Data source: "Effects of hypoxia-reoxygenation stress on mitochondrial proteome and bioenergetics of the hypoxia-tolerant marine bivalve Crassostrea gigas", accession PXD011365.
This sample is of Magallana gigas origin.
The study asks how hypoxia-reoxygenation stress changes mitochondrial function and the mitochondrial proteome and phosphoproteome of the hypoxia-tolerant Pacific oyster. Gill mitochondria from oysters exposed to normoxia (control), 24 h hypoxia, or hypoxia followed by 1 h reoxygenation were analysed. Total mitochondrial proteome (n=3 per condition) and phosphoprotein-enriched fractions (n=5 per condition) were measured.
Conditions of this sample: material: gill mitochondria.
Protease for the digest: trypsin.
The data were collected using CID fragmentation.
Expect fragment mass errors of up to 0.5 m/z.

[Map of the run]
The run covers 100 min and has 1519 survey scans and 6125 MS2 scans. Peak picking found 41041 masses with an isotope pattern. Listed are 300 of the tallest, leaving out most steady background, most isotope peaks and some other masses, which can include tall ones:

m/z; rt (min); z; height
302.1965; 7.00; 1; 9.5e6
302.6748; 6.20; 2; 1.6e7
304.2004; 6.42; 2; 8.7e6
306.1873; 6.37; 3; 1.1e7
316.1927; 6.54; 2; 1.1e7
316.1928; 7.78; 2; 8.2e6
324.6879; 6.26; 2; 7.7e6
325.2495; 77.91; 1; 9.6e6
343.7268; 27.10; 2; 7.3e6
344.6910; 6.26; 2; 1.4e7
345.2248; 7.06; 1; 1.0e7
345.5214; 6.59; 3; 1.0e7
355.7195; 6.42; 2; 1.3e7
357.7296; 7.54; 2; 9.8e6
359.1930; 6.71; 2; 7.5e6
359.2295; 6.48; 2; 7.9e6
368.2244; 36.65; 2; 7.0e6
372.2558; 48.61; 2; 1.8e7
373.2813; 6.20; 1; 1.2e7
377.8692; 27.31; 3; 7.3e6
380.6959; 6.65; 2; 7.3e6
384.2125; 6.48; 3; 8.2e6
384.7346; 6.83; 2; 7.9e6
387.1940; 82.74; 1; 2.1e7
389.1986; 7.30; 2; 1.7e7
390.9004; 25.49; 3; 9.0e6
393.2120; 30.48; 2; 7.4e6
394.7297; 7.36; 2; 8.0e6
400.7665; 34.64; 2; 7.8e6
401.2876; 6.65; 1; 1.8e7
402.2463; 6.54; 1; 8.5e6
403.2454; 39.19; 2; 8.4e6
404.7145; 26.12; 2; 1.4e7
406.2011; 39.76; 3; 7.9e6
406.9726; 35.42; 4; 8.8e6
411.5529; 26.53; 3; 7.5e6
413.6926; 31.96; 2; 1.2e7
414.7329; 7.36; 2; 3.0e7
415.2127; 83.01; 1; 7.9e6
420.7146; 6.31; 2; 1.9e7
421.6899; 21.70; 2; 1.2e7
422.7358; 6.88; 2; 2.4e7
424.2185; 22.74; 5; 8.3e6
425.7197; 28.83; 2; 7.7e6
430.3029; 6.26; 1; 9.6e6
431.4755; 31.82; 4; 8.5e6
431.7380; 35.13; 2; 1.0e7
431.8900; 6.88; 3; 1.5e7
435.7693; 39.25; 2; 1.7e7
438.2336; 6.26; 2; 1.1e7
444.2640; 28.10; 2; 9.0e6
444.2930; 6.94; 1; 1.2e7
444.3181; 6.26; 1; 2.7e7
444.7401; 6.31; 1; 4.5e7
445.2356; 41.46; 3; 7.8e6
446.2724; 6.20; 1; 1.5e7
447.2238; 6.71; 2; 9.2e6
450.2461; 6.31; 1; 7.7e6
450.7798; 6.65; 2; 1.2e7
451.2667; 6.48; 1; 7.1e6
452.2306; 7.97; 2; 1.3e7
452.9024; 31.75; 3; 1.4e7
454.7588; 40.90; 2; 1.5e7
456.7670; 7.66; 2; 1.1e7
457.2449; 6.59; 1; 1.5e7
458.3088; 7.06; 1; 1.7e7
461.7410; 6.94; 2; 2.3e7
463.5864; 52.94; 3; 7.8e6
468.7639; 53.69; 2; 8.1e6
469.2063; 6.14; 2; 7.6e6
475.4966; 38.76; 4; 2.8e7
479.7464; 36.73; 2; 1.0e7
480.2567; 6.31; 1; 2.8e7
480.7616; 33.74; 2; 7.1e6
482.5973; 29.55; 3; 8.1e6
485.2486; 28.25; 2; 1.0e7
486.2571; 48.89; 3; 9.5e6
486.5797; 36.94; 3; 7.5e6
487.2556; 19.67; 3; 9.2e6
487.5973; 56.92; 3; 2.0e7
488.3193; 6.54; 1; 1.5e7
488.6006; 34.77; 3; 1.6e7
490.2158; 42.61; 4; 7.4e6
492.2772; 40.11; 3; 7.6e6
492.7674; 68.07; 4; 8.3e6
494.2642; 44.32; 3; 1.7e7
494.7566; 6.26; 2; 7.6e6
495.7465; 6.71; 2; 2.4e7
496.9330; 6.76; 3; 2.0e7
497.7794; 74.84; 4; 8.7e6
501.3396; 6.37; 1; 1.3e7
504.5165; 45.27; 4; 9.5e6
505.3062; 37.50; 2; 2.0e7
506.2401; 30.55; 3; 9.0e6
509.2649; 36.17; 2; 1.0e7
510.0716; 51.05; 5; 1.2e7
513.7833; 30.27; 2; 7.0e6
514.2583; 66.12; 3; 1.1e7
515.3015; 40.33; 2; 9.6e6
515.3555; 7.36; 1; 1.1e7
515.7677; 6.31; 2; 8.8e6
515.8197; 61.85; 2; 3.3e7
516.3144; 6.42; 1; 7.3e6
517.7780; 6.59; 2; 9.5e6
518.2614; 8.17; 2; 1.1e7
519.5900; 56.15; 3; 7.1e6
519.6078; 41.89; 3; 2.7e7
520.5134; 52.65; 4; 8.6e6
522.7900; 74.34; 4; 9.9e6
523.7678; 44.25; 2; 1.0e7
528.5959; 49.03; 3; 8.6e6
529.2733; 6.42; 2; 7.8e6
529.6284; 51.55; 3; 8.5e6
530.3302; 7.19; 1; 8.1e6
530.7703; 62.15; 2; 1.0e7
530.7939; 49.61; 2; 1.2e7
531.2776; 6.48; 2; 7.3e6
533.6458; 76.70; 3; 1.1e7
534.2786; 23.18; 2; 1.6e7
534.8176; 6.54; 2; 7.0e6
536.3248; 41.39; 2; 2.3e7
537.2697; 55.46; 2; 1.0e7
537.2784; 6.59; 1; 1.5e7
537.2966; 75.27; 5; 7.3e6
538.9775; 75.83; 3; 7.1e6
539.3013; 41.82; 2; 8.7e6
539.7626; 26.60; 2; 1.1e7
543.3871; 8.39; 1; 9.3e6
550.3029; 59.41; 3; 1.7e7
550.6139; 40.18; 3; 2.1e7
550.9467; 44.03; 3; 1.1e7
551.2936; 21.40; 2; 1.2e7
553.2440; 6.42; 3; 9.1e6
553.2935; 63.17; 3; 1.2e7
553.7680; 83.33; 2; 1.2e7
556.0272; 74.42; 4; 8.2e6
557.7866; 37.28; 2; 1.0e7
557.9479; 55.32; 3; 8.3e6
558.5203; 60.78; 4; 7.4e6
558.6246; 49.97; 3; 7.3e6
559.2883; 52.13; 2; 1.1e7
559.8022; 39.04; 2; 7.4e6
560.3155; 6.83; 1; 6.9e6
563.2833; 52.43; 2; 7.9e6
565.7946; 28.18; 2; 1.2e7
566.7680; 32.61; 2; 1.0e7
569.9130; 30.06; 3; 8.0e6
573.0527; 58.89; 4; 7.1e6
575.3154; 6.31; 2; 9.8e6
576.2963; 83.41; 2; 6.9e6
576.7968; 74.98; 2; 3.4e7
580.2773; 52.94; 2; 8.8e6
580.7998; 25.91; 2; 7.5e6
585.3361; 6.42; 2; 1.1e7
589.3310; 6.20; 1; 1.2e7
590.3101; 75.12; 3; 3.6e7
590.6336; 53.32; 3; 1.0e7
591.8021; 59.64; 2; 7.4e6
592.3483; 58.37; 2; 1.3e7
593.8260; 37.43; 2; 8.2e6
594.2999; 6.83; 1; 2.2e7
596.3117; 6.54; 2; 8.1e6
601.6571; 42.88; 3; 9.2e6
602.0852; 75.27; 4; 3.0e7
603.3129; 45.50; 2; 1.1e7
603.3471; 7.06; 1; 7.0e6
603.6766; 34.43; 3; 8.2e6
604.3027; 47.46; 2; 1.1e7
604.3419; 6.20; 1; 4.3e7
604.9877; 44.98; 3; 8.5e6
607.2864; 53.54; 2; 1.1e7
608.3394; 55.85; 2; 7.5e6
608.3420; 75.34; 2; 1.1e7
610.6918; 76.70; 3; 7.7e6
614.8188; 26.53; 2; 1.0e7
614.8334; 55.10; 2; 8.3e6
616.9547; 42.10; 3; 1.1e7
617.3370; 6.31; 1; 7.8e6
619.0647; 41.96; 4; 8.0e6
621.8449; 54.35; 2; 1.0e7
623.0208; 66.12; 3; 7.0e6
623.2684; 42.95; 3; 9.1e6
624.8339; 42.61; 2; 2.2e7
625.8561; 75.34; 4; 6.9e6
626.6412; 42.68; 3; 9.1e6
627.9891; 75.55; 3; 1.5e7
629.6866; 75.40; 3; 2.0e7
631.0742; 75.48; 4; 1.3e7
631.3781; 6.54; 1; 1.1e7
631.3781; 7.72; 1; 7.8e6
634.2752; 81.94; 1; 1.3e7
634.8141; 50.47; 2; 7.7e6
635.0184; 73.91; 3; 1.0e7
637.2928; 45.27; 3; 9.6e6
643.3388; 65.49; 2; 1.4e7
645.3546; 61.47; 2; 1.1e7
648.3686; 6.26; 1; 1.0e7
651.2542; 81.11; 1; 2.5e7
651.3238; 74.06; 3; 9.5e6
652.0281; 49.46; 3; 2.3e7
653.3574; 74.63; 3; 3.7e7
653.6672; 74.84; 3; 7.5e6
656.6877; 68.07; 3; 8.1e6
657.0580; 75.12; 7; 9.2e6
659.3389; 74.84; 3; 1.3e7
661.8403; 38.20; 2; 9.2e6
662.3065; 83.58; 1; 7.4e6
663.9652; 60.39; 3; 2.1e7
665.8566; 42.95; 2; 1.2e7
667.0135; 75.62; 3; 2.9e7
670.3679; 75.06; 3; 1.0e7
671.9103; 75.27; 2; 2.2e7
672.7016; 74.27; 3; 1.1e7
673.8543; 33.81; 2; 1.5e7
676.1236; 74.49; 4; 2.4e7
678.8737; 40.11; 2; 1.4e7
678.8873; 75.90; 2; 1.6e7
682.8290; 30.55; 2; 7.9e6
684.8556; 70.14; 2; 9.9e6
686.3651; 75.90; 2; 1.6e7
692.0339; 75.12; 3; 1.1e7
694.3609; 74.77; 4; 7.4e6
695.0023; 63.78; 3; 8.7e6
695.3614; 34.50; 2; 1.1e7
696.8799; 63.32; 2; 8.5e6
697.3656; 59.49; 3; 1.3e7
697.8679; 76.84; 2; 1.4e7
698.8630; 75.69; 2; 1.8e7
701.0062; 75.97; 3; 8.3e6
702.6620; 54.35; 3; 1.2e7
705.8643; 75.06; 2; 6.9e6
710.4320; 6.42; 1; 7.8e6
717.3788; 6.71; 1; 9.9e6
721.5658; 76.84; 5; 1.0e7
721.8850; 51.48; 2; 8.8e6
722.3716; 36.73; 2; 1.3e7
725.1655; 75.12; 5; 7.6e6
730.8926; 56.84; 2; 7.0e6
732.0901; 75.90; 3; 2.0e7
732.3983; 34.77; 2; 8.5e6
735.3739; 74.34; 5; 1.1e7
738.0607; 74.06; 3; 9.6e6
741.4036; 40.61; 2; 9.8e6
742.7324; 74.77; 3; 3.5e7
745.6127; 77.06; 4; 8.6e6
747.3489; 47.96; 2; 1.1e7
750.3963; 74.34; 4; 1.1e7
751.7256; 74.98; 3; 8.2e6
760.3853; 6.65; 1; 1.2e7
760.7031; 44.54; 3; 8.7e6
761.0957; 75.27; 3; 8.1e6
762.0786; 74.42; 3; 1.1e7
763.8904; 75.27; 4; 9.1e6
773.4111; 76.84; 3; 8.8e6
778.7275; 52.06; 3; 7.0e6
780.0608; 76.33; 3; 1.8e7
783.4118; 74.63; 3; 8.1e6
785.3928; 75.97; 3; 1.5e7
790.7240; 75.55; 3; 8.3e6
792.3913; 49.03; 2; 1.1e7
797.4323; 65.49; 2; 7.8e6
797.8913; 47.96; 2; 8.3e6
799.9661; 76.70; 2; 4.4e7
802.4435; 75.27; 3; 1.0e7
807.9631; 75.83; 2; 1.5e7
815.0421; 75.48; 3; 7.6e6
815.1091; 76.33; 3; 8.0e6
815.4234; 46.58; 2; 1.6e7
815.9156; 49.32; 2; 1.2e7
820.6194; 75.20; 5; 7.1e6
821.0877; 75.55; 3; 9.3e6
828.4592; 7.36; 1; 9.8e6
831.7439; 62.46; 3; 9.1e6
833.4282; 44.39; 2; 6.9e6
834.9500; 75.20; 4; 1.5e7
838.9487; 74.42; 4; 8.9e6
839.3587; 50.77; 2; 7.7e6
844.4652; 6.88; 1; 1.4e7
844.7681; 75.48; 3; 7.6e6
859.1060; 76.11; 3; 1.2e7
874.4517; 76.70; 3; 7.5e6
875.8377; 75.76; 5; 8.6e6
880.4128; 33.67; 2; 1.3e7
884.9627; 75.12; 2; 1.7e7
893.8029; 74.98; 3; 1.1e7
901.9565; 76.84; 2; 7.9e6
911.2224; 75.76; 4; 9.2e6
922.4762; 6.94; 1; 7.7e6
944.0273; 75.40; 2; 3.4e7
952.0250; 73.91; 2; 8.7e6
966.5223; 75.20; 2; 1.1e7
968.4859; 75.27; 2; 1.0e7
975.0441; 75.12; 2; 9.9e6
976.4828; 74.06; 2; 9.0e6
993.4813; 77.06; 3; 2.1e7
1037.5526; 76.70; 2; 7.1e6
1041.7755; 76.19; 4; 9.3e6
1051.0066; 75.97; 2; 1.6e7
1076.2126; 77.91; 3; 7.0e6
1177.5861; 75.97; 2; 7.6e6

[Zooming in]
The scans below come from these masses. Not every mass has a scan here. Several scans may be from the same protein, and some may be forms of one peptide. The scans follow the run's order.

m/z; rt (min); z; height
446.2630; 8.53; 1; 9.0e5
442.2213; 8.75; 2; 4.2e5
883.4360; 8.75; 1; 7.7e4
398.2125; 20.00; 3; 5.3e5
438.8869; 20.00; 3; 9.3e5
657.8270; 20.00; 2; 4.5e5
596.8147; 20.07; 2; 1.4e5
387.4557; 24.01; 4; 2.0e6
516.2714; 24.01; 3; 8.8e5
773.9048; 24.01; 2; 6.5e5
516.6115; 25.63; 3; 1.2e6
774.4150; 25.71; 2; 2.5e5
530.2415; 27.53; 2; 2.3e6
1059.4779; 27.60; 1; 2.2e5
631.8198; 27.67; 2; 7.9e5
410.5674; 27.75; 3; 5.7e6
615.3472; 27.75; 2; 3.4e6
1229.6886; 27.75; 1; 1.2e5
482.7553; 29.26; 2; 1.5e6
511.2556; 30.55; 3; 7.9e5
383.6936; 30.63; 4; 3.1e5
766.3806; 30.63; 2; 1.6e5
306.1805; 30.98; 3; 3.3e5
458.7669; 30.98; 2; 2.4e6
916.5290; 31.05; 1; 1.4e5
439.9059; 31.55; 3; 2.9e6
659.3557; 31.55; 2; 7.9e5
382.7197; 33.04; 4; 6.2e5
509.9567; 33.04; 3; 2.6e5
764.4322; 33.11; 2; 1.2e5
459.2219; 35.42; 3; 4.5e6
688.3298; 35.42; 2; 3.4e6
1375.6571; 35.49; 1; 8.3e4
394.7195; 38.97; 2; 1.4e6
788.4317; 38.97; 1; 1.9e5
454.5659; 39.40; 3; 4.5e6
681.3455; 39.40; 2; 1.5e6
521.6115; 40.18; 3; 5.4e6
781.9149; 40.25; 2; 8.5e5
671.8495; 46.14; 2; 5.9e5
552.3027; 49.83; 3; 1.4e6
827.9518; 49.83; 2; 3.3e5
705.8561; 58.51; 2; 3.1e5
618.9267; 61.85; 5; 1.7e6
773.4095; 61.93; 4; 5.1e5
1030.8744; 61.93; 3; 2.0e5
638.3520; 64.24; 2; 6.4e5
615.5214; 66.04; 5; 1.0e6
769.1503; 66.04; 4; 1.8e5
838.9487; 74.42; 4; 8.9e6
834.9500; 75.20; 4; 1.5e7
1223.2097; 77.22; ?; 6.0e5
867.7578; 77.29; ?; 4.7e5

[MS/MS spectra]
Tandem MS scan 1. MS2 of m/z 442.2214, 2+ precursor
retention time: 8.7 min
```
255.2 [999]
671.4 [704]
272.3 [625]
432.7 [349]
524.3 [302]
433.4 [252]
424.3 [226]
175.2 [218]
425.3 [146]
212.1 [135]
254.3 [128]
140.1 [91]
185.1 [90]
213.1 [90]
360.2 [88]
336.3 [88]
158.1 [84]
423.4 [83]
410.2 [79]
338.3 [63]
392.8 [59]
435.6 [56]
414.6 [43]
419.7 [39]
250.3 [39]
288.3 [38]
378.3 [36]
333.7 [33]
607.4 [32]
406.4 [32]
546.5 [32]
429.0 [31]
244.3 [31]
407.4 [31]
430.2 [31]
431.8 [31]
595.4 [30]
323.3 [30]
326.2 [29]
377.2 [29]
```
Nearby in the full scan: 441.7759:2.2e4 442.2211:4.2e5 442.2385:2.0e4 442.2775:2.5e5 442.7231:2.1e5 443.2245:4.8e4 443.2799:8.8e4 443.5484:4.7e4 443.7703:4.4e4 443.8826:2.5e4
Peak identities:
175.2: y1
338.3: y2
524.3: y4
671.4: y5
336.3: y5++
392.8: y6++
360.2: b3
158.1: y1-NH3
185.1: a2
What it could be: {"VIM(+15.99)GEYR": 0.85}
From: long-chain-fatty-acid--CoA ligase (A0A8W8IL50, Magallana gigas)

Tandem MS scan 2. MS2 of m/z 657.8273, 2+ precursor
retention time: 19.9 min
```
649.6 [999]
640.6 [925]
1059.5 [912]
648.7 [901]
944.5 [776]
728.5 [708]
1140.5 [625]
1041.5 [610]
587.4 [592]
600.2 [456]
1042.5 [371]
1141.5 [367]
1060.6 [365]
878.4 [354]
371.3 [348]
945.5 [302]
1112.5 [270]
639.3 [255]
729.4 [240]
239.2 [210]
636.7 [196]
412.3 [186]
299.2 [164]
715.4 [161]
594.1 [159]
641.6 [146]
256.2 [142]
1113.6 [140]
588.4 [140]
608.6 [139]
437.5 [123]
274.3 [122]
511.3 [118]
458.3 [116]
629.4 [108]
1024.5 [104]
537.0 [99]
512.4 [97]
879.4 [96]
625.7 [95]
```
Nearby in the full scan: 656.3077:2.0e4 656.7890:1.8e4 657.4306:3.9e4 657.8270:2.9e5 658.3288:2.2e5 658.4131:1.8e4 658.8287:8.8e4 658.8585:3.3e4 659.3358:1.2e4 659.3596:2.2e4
Peak identities:
274.3: y2
437.5: y3
600.2: y4
728.5: y5
944.5: y7
1059.5: y8
608.6: y9++
256.2: b2
371.3: b3
458.3: b4
587.4: b5
715.4: b6
878.4: b7
1041.5: b8
1140.5: b9
239.2: b2-NH3
1024.5: b8-NH3
1112.5: a9
648.7: precursor-H2O++
588.4: b5 13C
729.4: y5 13C
879.4: b7 13C
945.5: y7 13C
1042.5: b8 13C
1060.6: y8 13C
1141.5: b9 13C
What it could be: {"VRDSEQYYVR": 0.99}
From: Uncharacterized protein (CGI_10000167, K1QNK8, Magallana gigas)

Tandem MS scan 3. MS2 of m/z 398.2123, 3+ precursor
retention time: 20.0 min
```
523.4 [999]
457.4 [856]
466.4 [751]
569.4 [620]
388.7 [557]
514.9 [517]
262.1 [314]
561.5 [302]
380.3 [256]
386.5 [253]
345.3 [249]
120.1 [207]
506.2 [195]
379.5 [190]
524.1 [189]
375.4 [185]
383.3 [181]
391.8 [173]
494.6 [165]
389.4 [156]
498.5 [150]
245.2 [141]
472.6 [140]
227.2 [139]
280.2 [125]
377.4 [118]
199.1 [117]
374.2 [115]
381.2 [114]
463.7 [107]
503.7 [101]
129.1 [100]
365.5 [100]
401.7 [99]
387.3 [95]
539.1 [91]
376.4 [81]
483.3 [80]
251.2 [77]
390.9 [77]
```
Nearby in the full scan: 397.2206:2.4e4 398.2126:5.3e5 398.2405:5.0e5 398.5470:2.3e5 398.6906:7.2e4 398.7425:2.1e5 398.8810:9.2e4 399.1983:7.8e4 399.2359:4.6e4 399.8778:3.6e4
Peak identities:
375.4: y3
561.5: y5
466.4: y8++
523.4: y9++
262.1: b2
245.2: b2-NH3
374.2: b3-NH3
345.3: y6++ or b6++
120.1: imm(F)
What it could be: {"FNEIKGEVEK": 0.99}
From: Elongation factor 1-alpha (EF1-alpha, Q75W48, Magallana gigas)

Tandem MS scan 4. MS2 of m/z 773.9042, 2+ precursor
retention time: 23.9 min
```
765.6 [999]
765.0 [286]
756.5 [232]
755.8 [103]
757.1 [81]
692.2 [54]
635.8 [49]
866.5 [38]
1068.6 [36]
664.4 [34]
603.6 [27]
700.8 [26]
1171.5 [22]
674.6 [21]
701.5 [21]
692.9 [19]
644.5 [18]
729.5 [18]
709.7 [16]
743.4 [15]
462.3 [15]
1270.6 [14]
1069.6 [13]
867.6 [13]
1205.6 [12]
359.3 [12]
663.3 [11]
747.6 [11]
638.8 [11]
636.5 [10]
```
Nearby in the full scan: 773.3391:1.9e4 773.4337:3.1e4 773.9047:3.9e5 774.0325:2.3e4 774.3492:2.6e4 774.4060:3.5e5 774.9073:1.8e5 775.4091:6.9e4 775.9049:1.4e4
Peak identities:
359.3: y3
729.5: y6
866.5: y7
1068.6: y9
603.6: y10++
674.6: y12++
664.4: b7-NH3
1171.5: b11-NH3
765.0: precursor-H2O++
867.6: y7 13C
1069.6: y9 13C
What it could be: {"QAAAHSDHLQEVLK": 0.99}
From: MICOS complex subunit MIC60 (A0A8W8IMY3, Magallana gigas)

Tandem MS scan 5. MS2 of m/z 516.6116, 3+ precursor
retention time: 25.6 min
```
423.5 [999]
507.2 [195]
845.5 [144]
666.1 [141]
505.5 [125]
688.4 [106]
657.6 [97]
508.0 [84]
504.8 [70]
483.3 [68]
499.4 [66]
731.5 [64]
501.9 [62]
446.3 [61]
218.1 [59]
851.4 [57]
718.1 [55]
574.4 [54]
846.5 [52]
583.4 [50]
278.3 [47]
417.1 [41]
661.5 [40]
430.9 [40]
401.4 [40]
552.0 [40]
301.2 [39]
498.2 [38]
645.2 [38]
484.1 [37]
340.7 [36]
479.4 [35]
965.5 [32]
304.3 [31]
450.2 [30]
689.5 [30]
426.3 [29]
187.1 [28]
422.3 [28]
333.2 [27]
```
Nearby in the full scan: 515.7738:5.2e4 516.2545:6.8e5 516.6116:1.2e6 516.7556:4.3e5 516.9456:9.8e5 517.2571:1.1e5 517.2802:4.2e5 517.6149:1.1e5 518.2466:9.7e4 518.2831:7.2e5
Peak identities:
218.1: y2
333.2: y3
446.3: y4
574.4: y5
688.4: y6
851.4: y7
426.3: y7++
965.5: y8
483.3: y8++
718.1: y12++
583.4: b5
430.9: b7++
552.0: b9++
666.1: b11++
657.6: b11-NH3++
689.5: y6 13C
What it could be: {"LKQNVNYNQLDAK": 0.99}
From: Cathepsin propeptide inhibitor domain-containing protein (CGI_10017893, K1Q5X7, Magallana gigas)

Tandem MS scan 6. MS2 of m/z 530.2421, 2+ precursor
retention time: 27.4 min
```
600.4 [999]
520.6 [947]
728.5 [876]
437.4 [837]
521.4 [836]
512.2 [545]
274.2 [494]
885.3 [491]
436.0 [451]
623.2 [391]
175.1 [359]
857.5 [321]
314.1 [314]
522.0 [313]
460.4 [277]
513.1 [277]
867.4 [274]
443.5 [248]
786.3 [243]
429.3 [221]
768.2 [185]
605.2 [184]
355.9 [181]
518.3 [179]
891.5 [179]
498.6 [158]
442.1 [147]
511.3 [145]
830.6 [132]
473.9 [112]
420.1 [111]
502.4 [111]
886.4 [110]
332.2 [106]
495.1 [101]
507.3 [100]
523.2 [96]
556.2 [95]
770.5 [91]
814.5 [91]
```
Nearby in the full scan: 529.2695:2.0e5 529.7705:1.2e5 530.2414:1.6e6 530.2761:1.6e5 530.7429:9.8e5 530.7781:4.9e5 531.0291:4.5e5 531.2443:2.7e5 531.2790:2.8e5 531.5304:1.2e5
Relative to scan 2, this peptide measures about 255.17 Da lighter. Recurring here: scan 2's y2, y3, y4 and y5. Moved by the same mass: scan 2's b5 to 332.2 (b3 here), b6 to 460.4 (b4 here), b7 to 623.2 (b5 here), b8 to 786.3 (b6 here), b9 to 885.3 (b7 here).
Peak identities:
274.2: y2
437.4: y3
600.4: y4
728.5: y5
857.5: y6
429.3: y6++
332.2: b3
460.4: b4
623.2: b5
786.3: b6
885.3: b7
314.1: b3-H2O
442.1: b4-H2O
605.2: b5-H2O
768.2: b6-H2O
867.4: b7-H2O
175.1: y1 or a2
521.4: precursor-H2O++
886.4: b7 13C
What it could be: {"DSEQYYVR": 0.99}
From: Uncharacterized protein (CGI_10000167, K1QNK8, Magallana gigas)

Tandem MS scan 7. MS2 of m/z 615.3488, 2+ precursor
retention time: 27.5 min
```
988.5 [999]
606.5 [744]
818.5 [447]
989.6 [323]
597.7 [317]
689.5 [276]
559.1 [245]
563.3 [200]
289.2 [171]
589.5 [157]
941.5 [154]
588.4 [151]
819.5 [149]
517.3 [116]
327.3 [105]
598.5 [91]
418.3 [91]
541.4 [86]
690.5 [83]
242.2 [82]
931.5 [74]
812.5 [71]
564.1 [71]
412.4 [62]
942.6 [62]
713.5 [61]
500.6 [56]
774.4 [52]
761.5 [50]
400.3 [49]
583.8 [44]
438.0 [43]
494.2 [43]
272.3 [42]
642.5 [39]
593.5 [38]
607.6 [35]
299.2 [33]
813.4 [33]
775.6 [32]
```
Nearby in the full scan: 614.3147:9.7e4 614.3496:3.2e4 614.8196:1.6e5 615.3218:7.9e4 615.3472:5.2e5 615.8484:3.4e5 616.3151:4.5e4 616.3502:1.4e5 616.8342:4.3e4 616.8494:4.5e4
Peak identities:
289.2: y2
418.3: y3
517.3: y4
588.4: y5
689.5: y6
818.5: y7
931.5: y8
988.5: y9
559.1: y10++
242.2: b2
299.2: b3
412.4: b4
541.4: b5
642.5: b6
713.5: b7
812.5: b8
941.5: b9
272.3: y2-NH3
400.3: y3-H2O
606.5: precursor-H2O++
690.5: y6 13C
813.4: b8 13C
819.5: y7 13C
942.6: b9 13C
989.6: y9 13C
What it could be: {"LKGIETAVENR": 0.99}
From: MICOS complex subunit MIC60 (A0A8W8IMY3, Magallana gigas)

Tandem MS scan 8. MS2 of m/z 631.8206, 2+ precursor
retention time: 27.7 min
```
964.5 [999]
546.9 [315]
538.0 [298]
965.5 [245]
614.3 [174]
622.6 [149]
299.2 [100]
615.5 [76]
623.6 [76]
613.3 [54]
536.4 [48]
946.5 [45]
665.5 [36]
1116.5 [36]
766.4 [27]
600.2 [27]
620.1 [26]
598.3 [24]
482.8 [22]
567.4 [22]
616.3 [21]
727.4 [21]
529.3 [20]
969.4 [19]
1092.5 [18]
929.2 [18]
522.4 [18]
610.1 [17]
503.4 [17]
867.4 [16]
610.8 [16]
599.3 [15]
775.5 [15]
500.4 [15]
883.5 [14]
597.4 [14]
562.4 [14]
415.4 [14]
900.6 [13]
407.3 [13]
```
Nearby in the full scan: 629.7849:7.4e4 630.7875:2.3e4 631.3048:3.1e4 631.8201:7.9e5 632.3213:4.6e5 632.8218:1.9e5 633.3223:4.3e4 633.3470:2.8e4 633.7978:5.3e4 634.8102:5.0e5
Peak identities:
407.3: y3
536.4: y4
665.5: y5
766.4: y6
964.5: y8
482.8: y8++
546.9: y9++
299.2: b3
598.3: b6
727.4: b7
1116.5: b10
946.5: y8-H2O
538.0: y9-H2O++
622.6: precursor-H2O++
965.5: y8 13C
What it could be: {"GIQPTTEEIM(+15.99)K": 0.99}
From: Mitochondrial proton/calcium exchanger protein (A0A8W8IU57, Magallana gigas)

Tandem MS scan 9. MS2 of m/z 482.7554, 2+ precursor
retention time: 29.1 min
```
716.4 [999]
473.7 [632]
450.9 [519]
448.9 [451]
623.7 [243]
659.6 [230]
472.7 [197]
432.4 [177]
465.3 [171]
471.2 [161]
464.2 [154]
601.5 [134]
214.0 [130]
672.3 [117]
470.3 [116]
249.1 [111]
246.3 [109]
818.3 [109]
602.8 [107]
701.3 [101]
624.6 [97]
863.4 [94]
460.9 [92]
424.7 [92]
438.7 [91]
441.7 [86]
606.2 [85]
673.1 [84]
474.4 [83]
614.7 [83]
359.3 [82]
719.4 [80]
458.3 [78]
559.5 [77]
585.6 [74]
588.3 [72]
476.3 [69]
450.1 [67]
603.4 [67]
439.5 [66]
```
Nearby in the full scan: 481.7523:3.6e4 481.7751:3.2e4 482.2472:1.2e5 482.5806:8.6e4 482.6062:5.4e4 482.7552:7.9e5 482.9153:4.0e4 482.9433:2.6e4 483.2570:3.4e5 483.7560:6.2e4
Peak identities: none made
What it could be: no peptide assigned

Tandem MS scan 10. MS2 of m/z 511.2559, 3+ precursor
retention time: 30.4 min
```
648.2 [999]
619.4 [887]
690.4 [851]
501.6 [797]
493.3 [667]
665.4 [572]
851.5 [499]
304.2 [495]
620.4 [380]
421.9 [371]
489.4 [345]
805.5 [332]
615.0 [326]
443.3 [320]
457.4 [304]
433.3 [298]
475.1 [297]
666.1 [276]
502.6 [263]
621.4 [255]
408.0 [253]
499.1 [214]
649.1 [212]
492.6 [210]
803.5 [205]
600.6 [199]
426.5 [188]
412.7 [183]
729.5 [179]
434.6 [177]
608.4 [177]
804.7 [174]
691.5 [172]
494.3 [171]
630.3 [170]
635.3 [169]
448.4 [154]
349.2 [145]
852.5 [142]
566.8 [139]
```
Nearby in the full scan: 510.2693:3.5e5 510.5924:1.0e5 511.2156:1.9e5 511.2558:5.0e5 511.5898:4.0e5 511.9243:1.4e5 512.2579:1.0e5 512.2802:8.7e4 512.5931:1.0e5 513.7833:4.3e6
Peak identities:
304.2: y2
433.3: y3
619.4: y4
690.4: y5
803.5: y6
729.5: b6
421.9: b7++
457.4: b8++
615.0: b10++
448.4: b8-H2O++
620.4: y4 13C
691.5: y5 13C
What it could be: {"RGKEEELAWEER": 0.99}
From: MICOS complex subunit MIC60 (A0A8W8IMY3, Magallana gigas)

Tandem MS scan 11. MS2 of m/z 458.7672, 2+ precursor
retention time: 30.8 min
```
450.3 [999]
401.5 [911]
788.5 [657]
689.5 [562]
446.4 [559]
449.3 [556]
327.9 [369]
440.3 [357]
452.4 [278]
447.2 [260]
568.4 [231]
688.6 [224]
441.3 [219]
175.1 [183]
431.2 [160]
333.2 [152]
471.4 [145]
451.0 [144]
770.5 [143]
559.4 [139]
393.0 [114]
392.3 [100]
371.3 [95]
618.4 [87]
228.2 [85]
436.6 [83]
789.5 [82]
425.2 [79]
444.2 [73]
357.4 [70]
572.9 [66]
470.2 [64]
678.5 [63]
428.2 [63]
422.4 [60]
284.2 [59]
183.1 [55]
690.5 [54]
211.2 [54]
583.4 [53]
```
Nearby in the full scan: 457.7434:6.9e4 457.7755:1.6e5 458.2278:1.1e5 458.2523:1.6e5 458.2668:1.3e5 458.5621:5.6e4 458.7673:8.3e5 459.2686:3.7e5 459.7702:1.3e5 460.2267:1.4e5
Peak identities:
446.4: y3
618.4: y5
689.5: y6
788.5: y7
228.2: b2
471.4: b5
770.5: b7
211.2: b2-NH3
690.5: y6 13C
789.5: y7 13C
What it could be: {"KVAGDWLK": 0.98}
From: MICOS complex subunit MIC60 (A0A8W8IMY3, Magallana gigas)

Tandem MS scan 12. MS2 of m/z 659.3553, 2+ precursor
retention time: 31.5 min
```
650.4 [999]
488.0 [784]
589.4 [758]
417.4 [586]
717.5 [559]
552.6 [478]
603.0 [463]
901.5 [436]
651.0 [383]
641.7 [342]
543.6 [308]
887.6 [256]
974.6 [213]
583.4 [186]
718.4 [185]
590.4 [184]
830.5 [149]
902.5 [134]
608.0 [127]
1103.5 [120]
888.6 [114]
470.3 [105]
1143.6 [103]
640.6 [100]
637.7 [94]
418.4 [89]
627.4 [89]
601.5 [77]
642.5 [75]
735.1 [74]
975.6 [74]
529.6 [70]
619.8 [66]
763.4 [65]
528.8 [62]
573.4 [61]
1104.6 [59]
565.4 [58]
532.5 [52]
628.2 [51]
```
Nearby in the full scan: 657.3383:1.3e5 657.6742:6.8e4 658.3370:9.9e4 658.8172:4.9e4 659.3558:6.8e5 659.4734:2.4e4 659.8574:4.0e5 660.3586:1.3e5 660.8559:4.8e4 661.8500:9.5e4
Peak identities:
417.4: y3
532.5: y4
589.4: y5
717.5: y6
830.5: y7
887.6: y8
974.6: y9
488.0: y9++
1103.5: y10
552.6: y10++
603.0: y11++
601.5: b6
901.5: b9
1143.6: b11
470.3: b5-H2O
583.4: b6-H2O
573.4: a6
650.4: precursor-H2O++
418.4: y3 13C
590.4: y5 13C
718.4: y6 13C
888.6: y8 13C
902.5: b9 13C
975.6: y9 13C
1104.6: y10 13C
What it could be: {"LTESGIKGDLER": 0.99}
From: long-chain-fatty-acid--CoA ligase (A0A8W8IL50, Magallana gigas)

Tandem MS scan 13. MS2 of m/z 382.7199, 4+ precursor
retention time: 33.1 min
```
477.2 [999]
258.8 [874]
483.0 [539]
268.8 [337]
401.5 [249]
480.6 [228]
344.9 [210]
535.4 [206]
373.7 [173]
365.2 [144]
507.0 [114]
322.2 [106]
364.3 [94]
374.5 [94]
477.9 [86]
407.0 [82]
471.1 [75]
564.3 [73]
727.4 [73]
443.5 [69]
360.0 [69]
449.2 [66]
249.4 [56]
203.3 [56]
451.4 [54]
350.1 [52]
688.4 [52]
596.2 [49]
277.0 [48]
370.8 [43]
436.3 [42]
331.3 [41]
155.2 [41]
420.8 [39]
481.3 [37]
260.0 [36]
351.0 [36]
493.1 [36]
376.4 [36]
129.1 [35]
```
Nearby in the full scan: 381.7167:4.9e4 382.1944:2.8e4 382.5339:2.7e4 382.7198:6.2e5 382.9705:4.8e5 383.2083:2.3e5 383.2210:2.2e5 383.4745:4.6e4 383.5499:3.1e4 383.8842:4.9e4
Peak identities:
331.3: y3
258.8: y5++
688.4: y7
344.9: y7++
401.5: y8++
483.0: y9++
322.2: y9+++
477.2: y13+++
451.4: b4
564.3: b5
727.4: b6
364.3: b6++
420.8: b7++
449.2: b8++
507.0: b9++
535.4: b10++
129.1: y1-H2O
What it could be: {"VTHLIYIGDGKSPK": 0.99}
From: long-chain-fatty-acid--CoA ligase (A0A8W8IL50, Magallana gigas)

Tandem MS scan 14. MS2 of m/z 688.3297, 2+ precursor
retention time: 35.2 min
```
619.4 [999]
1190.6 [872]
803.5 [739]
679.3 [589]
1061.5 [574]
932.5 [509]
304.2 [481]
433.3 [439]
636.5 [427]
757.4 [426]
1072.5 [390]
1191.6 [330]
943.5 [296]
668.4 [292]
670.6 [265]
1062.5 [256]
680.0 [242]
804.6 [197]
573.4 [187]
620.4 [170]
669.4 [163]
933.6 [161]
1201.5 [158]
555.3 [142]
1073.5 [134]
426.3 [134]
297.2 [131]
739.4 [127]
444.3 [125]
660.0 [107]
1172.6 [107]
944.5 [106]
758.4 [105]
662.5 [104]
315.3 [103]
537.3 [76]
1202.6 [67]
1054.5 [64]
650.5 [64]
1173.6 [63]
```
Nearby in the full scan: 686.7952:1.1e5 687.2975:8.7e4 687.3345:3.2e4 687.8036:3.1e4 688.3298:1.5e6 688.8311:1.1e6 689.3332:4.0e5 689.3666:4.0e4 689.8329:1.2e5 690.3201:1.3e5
Against scan 10, this peptide measures about 156.10 Da lighter. Recurring here: scan 10's y2, y3, y4 and y6. Moved by the same mass: scan 10's b6 to 573.4 (b5 here).
Peak identities:
304.2: y2
433.3: y3
619.4: y4
803.5: y6
932.5: y7
1061.5: y8
1190.6: y9
660.0: y10++
315.3: b3
444.3: b4
573.4: b5
757.4: b7
943.5: b8
1072.5: b9
1201.5: b10
1172.6: y9-H2O
297.2: b3-H2O
426.3: b4-H2O
555.3: b5-H2O
668.4: b6-H2O
739.4: b7-H2O
1054.5: b9-H2O
679.3: precursor-H2O++
620.4: y4 13C
669.4: b6-H2O 13C
758.4: b7 13C
804.6: y6 13C
933.6: y7 13C
944.5: b8 13C
1062.5: y8 13C
1073.5: b9 13C
1191.6: y9 13C
1202.6: b10 13C
What it could be: {"GKEEELAWEER": 0.99}
From: MICOS complex subunit MIC60 (A0A8W8IMY3, Magallana gigas)

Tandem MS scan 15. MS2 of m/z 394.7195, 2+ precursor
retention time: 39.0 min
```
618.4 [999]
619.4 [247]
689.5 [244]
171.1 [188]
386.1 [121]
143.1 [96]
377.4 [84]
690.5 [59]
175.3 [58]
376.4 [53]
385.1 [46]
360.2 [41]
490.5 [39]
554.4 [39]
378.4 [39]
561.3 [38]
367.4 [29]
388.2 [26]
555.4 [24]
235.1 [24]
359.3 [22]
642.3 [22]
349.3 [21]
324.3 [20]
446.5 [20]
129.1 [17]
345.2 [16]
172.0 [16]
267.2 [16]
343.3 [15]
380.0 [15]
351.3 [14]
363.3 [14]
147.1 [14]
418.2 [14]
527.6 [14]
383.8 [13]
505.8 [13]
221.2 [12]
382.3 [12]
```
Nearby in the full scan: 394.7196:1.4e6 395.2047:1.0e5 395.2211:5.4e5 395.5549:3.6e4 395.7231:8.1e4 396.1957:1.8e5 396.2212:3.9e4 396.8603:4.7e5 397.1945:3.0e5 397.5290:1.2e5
Against scan 11, the neutral mass is about 128.10 Da lighter. Recurring here: that scan's y5 and y6. Shifted by that mass: that scan's b7 to 642.3 (b6 here).
Peak identities:
147.1: y1
561.3: y4
618.4: y5
689.5: y6
171.1: b2
642.3: b6
143.1: a2
386.1: precursor-H2O++
619.4: y5 13C
690.5: y6 13C
What it could be: {"VAGDWLK": 0.85}
From: MICOS complex subunit MIC60 (A0A8W8IMY3, Magallana gigas)

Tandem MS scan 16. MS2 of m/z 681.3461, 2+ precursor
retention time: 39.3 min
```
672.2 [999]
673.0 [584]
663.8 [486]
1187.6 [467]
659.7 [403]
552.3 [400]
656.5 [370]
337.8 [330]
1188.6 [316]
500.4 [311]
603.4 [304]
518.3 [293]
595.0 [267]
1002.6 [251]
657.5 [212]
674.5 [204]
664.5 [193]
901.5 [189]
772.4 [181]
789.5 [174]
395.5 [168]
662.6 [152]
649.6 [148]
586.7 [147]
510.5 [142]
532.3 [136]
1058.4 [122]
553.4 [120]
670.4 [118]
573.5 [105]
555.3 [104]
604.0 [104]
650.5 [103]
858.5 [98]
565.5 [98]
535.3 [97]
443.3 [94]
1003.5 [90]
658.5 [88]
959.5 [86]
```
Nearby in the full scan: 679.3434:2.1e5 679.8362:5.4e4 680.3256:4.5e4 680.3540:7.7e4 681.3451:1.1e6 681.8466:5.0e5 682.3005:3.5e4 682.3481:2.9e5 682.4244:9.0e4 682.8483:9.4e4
Peak identities:
674.5: y5
337.8: y5++
395.5: y6++
510.5: y8++
603.4: y9++
1058.4: b9
1187.6: b10
443.3: y3-NH3
901.5: y7-NH3
1002.6: y8-NH3
670.4: b6-H2O
555.3: b5-H2O or y4-H2O
573.5: y4 or b5
789.5: y6 or b7
672.2: precursor-H2O++
1003.5: y8-NH3 13C
1188.6: b10 13C
What it could be: {"GVWTEDTLRER": 0.99}
From: MICOS complex subunit MIC60 (A0A8W8IMY3, Magallana gigas)

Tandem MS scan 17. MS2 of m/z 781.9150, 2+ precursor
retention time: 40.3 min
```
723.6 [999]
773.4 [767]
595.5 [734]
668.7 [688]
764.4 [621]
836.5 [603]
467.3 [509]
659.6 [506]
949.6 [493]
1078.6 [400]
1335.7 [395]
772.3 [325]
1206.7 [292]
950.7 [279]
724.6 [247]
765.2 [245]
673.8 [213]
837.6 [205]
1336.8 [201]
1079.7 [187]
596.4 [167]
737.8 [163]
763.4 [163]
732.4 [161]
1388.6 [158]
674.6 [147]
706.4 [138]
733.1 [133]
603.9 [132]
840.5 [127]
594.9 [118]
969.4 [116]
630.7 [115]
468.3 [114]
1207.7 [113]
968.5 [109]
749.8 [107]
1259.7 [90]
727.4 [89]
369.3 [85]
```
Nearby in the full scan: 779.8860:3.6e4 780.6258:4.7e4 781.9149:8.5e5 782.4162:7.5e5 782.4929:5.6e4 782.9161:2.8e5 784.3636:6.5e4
Peak identities:
467.3: y3
595.5: y4
723.6: y5
836.5: y6
949.6: y7
1078.6: y8
1206.7: y9
603.9: y9++
1335.7: y10
668.7: y10++
732.4: y11++
727.4: b6
840.5: b7
968.5: b8
1259.7: b10
630.7: b10++
1388.6: b11
706.4: y5-NH3
724.6: y5 13C
837.6: y6 13C
950.7: y7 13C
1207.7: y9 13C
1336.8: y10 13C
What it could be: {"VQEQELLQKYER": 0.99}
From: MICOS complex subunit MIC60 (A0A8W8IMY3, Magallana gigas)

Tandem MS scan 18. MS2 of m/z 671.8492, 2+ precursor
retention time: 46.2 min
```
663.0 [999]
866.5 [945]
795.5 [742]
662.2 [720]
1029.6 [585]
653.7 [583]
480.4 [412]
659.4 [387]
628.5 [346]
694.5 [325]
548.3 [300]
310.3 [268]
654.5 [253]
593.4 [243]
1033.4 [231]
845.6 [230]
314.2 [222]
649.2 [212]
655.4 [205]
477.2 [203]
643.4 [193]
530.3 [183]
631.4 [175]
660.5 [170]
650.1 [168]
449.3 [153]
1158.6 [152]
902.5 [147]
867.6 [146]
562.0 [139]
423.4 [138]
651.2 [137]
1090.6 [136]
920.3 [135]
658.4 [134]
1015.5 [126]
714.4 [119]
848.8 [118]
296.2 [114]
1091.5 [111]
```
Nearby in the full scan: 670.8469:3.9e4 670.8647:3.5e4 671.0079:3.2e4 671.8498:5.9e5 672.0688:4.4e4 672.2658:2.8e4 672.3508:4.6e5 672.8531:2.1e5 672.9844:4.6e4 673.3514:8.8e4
Peak identities:
310.3: y2
423.4: y3
480.4: y4
593.4: y5
694.5: y6
795.5: y7
866.5: y8
1029.6: y9
1158.6: y10
628.5: y11++
314.2: b3
477.2: b4
548.3: b5
649.2: b6
1033.4: b10
296.2: b3-H2O
530.3: b5-H2O
631.4: b6-H2O
902.5: b9-H2O
1015.5: b10-H2O
449.3: a4
663.0: precursor-H2O++
867.6: y8 13C
What it could be: {"SPEYATTIGIYK": 0.99}
From: Cathepsin propeptide inhibitor domain-containing protein (CGI_10017893, K1Q5X7, Magallana gigas)

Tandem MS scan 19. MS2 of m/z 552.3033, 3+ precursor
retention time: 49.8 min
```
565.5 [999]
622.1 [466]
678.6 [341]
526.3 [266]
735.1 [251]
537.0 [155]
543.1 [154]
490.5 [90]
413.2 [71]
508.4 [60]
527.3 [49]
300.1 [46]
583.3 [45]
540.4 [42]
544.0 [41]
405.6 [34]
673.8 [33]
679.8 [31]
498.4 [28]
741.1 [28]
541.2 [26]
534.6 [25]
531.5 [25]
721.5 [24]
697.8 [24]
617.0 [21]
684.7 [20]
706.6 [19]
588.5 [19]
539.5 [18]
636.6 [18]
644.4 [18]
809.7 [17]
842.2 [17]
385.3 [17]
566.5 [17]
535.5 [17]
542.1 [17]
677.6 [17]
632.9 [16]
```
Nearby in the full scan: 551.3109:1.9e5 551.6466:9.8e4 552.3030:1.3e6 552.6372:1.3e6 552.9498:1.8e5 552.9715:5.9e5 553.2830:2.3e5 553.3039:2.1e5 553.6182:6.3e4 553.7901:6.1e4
Peak identities:
537.0: y10++
565.5: y11++
622.1: y12++
678.6: y13++
735.1: y14++
490.5: y14+++
300.1: b3
413.2: b4
526.3: b5
583.3: b6
527.3: b5 13C
What it could be: {"GEILLGGGNIVQGYHK": 0.90}
From: long-chain-fatty-acid--CoA ligase (A0A8W8IL50, Magallana gigas)

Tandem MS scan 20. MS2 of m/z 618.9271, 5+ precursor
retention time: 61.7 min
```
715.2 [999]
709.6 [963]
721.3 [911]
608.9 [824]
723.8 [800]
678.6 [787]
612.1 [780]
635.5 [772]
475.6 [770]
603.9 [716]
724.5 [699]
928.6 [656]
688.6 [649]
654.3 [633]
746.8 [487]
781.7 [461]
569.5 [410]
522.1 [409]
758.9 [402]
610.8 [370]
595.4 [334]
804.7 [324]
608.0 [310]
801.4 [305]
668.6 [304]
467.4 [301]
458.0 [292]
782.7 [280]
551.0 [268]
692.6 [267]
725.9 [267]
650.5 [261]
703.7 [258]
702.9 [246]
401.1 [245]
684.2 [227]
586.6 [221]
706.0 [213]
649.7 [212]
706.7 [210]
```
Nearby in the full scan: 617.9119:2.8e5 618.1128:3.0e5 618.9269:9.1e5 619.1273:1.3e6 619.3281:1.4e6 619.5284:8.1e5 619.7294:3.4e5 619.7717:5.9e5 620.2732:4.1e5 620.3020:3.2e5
Peak identities:
467.4: y3
595.4: y4
What it could be: {"QAAAHSDHLQEVLKVQEQELLQKYER": 0.90}
From: MICOS complex subunit MIC60 (A0A8W8IMY3, Magallana gigas)

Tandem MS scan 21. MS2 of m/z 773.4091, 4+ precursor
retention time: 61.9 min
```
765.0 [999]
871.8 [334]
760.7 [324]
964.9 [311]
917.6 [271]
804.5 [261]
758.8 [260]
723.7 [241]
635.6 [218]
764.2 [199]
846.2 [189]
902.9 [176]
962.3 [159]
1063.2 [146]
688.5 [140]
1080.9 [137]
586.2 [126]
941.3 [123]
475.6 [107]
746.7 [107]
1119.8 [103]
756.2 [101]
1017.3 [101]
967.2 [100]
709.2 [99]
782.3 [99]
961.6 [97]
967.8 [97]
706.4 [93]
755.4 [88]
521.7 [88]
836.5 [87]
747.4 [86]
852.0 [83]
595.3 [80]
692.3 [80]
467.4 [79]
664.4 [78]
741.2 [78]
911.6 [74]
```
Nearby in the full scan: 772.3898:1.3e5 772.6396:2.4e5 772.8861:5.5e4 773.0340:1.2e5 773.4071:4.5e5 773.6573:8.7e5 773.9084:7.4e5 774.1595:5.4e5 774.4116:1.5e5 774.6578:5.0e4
Relative to scan 17, this peptide measures about 1527.79 Da heavier. Shared peaks include scan 17's y3, y4 and y6.
Peak identities:
467.4: y3
595.3: y4
836.5: y6
475.6: y7++
846.2: y13++
902.9: y14++
1080.9: y17++
871.8: y21+++
964.9: y24+++
765.0: b14++
706.4: y5-NH3
664.4: b7-NH3
What it could be: {"QAAAHSDHLQEVLKVQEQELLQKYER": 0.99}
From: MICOS complex subunit MIC60 (A0A8W8IMY3, Magallana gigas)

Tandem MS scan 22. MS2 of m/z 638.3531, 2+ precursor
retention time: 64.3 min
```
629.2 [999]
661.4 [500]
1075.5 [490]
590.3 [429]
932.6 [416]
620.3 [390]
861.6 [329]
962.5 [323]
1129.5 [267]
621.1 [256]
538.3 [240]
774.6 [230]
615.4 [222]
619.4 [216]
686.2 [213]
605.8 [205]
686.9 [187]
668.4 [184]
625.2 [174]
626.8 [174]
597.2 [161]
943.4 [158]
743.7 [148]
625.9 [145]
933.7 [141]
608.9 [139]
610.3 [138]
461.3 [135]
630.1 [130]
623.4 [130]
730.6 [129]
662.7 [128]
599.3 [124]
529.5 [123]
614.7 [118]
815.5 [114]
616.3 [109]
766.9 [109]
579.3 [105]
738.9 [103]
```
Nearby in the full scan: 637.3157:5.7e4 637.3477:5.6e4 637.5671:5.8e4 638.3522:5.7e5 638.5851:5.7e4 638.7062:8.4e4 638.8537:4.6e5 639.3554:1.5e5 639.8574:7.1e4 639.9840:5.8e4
Peak identities:
461.3: y3
590.3: y4
661.4: y5
774.6: y6
861.6: y7
962.5: y8
1075.5: y9
538.3: y9++
615.4: b6
815.5: b8
943.4: b9
1129.5: b10
597.2: b6-H2O
668.4: b7-H2O
629.2: precursor-H2O++
616.3: b6 13C
What it could be: {"TVLTSLAEQWK": 0.99}
From: Spermatogenesis-associated protein 20-like TRX domain-containing protein (A0A8W8L061, Magallana gigas)

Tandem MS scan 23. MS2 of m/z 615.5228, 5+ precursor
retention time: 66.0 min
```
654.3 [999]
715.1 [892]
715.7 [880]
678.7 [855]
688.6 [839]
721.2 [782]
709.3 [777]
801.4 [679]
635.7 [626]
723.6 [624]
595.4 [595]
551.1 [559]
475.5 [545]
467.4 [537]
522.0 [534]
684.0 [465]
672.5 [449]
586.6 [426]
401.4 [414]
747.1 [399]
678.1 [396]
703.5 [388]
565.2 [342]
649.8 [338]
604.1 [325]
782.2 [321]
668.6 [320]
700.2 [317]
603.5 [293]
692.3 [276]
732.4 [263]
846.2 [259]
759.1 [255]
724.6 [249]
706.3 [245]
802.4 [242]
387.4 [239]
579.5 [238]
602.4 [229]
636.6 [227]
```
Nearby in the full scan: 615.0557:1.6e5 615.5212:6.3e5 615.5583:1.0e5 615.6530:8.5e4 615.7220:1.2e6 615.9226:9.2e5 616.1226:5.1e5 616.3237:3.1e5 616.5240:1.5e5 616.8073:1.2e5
Relative to scan 21, this peptide measures about 17.03 Da lighter. Shared peaks include scan 21's y3, y4 and y13++.
Peak identities:
467.4: y3
595.4: y4
723.6: y5
732.4: y11++
846.2: y13++
602.4: y14+++
801.4: b8
401.4: b8++
522.0: b10++
586.6: b11++
692.3: b13++
724.6: y5 13C
802.4: b8 13C
What it could be: {"(-17.03)-QAAAHSDHLQEVLKVQEQELLQKYER": 0.99}
From: MICOS complex subunit MIC60 (A0A8W8IMY3, Magallana gigas)

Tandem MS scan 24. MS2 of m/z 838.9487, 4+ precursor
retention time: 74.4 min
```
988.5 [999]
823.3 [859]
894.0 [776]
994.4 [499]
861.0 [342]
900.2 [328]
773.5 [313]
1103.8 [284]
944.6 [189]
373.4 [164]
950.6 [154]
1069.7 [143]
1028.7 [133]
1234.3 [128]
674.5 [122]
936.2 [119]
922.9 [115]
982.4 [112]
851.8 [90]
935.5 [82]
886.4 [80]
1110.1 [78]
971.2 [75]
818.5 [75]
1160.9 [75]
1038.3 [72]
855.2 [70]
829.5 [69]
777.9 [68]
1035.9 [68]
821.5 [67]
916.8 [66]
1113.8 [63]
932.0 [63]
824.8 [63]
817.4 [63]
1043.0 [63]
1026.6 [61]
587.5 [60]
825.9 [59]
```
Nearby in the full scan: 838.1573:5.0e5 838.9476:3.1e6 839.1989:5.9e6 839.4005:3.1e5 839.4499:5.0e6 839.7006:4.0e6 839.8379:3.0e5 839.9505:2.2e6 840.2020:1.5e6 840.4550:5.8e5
Peak identities:
373.4: y3
587.5: y5
674.5: y6
773.5: y7
886.4: y8
900.2: y16++
935.5: y17++
971.2: y18++
1028.7: y19++
1110.1: y20++
1035.9: b10
777.9: b15++
932.0: b18++
1103.8: b21++
1160.9: b22++
1234.3: b23++
823.3: b23+++
861.0: b24+++
894.0: b25+++
994.4: b28+++
1069.7: b30+++
922.9: b26+++ or b18-H2O++
What it could be: {"LKPLGNEIVAVYDAAGNHPFVNM(+15.99)IVSTIPEK": 0.99}
From: MICOS complex subunit MIC60 (A0A8W8IMY3, Magallana gigas)

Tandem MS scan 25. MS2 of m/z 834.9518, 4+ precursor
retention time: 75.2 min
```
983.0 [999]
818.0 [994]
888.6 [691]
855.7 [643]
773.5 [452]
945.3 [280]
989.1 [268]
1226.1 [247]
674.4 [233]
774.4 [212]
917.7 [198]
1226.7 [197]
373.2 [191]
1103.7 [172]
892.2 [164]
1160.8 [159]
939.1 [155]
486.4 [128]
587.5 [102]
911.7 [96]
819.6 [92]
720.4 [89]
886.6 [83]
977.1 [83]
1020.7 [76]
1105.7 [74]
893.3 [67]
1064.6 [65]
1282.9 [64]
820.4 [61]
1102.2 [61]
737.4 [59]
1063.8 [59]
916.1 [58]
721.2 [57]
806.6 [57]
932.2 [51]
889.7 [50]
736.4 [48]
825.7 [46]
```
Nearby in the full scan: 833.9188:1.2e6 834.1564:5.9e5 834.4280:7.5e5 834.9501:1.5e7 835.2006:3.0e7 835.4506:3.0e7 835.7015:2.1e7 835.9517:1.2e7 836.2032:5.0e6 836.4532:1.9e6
Against scan 24, the neutral mass is about 15.99 Da lighter. Recurring here: that scan's b18++, b21++, b22++, y3, y5, y6, y7 and y8. Moved by the same mass, divided by the ion's charge: that scan's b23++ to 1226.1, b23+++ to 818.0, b24+++ to 855.7, b25+++ to 888.6, b28+++ to 989.1.
Peak identities:
373.2: y3
486.4: y4
587.5: y5
674.4: y6
773.5: y7
886.6: y8
892.2: y16++
1020.7: y19++
1102.2: y20++
932.2: b18++
1103.7: b21++
1160.8: b22++
1226.1: b23++
818.0: b23+++
1282.9: b24++
855.7: b24+++
888.6: b25+++
917.7: b26+++
989.1: b28+++
774.4: y7 13C
What it could be: {"LKPLGNEIVAVYDAAGNHPFVNMIVSTIPEK": 0.90}
From: MICOS complex subunit MIC60 (A0A8W8IMY3, Magallana gigas)

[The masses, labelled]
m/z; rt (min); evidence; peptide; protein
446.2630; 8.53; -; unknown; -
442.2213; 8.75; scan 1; VIM(+15.99)GEYR; long-chain-fatty-acid--CoA ligase (A0A8W8IL50)
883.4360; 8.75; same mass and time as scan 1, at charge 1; VIM(+15.99)GEYR; long-chain-fatty-acid--CoA ligase (A0A8W8IL50)
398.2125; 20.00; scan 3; FNEIKGEVEK; EF1-alpha
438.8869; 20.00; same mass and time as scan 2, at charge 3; VRDSEQYYVR; Uncharacterized protein (K1QNK8)
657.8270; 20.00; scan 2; VRDSEQYYVR; Uncharacterized protein (K1QNK8)
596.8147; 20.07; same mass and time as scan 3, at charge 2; FNEIKGEVEK; EF1-alpha
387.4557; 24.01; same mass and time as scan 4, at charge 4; QAAAHSDHLQEVLK; MICOS complex subunit MIC60 (A0A8W8IMY3)
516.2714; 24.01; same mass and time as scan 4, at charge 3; QAAAHSDHLQEVLK; MICOS complex subunit MIC60 (A0A8W8IMY3)
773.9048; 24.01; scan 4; QAAAHSDHLQEVLK; MICOS complex subunit MIC60 (A0A8W8IMY3)
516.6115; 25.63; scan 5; LKQNVNYNQLDAK; Cathepsin propeptide inhibitor domain-containing protein (K1Q5X7)
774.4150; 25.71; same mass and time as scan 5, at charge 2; LKQNVNYNQLDAK; Cathepsin propeptide inhibitor domain-containing protein (K1Q5X7)
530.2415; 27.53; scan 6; DSEQYYVR; Uncharacterized protein (K1QNK8)
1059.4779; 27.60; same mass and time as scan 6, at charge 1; DSEQYYVR; Uncharacterized protein (K1QNK8)
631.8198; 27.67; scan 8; GIQPTTEEIM(+15.99)K; Mitochondrial proton/calcium exchanger protein (A0A8W8IU57)
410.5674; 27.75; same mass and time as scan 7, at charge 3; LKGIETAVENR; MICOS complex subunit MIC60 (A0A8W8IMY3)
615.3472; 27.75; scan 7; LKGIETAVENR; MICOS complex subunit MIC60 (A0A8W8IMY3)
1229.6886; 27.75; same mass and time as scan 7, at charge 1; LKGIETAVENR; MICOS complex subunit MIC60 (A0A8W8IMY3)
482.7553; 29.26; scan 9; unknown; -
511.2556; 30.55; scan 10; RGKEEELAWEER; MICOS complex subunit MIC60 (A0A8W8IMY3)
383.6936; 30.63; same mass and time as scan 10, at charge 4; RGKEEELAWEER; MICOS complex subunit MIC60 (A0A8W8IMY3)
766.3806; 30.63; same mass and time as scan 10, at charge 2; RGKEEELAWEER; MICOS complex subunit MIC60 (A0A8W8IMY3)
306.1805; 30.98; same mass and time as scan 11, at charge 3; KVAGDWLK; MICOS complex subunit MIC60 (A0A8W8IMY3)
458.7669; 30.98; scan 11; KVAGDWLK; MICOS complex subunit MIC60 (A0A8W8IMY3)
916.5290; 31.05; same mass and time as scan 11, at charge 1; KVAGDWLK; MICOS complex subunit MIC60 (A0A8W8IMY3)
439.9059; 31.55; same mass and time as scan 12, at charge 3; LTESGIKGDLER; long-chain-fatty-acid--CoA ligase (A0A8W8IL50)
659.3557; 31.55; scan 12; LTESGIKGDLER; long-chain-fatty-acid--CoA ligase (A0A8W8IL50)
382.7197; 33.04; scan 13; VTHLIYIGDGKSPK; long-chain-fatty-acid--CoA ligase (A0A8W8IL50)
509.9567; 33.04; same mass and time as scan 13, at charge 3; VTHLIYIGDGKSPK; long-chain-fatty-acid--CoA ligase (A0A8W8IL50)
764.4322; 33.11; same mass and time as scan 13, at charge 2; VTHLIYIGDGKSPK; long-chain-fatty-acid--CoA ligase (A0A8W8IL50)
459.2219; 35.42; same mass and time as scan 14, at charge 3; GKEEELAWEER; MICOS complex subunit MIC60 (A0A8W8IMY3)
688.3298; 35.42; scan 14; GKEEELAWEER; MICOS complex subunit MIC60 (A0A8W8IMY3)
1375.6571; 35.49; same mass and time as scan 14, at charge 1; GKEEELAWEER; MICOS complex subunit MIC60 (A0A8W8IMY3)
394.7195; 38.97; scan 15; VAGDWLK; MICOS complex subunit MIC60 (A0A8W8IMY3)
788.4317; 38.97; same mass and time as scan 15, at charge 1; VAGDWLK; MICOS complex subunit MIC60 (A0A8W8IMY3)
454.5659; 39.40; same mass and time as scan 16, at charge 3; GVWTEDTLRER; MICOS complex subunit MIC60 (A0A8W8IMY3)
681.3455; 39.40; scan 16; GVWTEDTLRER; MICOS complex subunit MIC60 (A0A8W8IMY3)
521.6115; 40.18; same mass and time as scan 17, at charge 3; VQEQELLQKYER; MICOS complex subunit MIC60 (A0A8W8IMY3)
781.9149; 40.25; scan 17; VQEQELLQKYER; MICOS complex subunit MIC60 (A0A8W8IMY3)
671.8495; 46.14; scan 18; SPEYATTIGIYK; Cathepsin propeptide inhibitor domain-containing protein (K1Q5X7)
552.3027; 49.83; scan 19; GEILLGGGNIVQGYHK; long-chain-fatty-acid--CoA ligase (A0A8W8IL50)
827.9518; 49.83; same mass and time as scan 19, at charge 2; GEILLGGGNIVQGYHK; long-chain-fatty-acid--CoA ligase (A0A8W8IL50)
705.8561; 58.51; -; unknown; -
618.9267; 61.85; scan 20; QAAAHSDHLQEVLKVQEQELLQKYER; MICOS complex subunit MIC60 (A0A8W8IMY3)
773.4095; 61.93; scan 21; QAAAHSDHLQEVLKVQEQELLQKYER; MICOS complex subunit MIC60 (A0A8W8IMY3)
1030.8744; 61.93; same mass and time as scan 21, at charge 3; QAAAHSDHLQEVLKVQEQELLQKYER; MICOS complex subunit MIC60 (A0A8W8IMY3)
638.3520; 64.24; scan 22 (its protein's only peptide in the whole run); TVLTSLAEQWK; Spermatogenesis-associated protein 20-like TRX domain-containing protein (A0A8W8L061) (rests on one peptide)
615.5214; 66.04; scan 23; (-17.03)-QAAAHSDHLQEVLKVQEQELLQKYER; MICOS complex subunit MIC60 (A0A8W8IMY3)
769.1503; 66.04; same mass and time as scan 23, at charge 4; (-17.03)-QAAAHSDHLQEVLKVQEQELLQKYER; MICOS complex subunit MIC60 (A0A8W8IMY3)
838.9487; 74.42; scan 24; LKPLGNEIVAVYDAAGNHPFVNM(+15.99)IVSTIPEK; MICOS complex subunit MIC60 (A0A8W8IMY3)
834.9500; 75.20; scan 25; LKPLGNEIVAVYDAAGNHPFVNMIVSTIPEK; MICOS complex subunit MIC60 (A0A8W8IMY3)
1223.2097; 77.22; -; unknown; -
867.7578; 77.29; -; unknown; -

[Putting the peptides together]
- Scans 1, 12, 13 and 19: 4 peptides of long-chain-fatty-acid--CoA ligase (A0A8W8IL50, Magallana gigas). These scans cover residues 81-87, 184-197, 480-495 and 615-626 of its 672 residues.
- Scans 2 and 6: 2 peptides of Uncharacterized protein (CGI_10000167, K1QNK8, Magallana gigas). These scans cover residues 91-100 of its 106 residues.
- Scans 4, 7, 10, 11, 14, 15, 16, 17, 20, 21, 23, 24 and 25: 10 peptides of MICOS complex subunit MIC60 (A0A8W8IMY3, Magallana gigas). These scans cover residues 427-452, 476-486, 512-554, 559-569 and 656-663 of its 691 residues.
- Scans 5 and 18: 2 peptides of Cathepsin propeptide inhibitor domain-containing protein (CGI_10017893, K1Q5X7, Magallana gigas). These scans cover residues 43-54 and 81-93 of its 116 residues.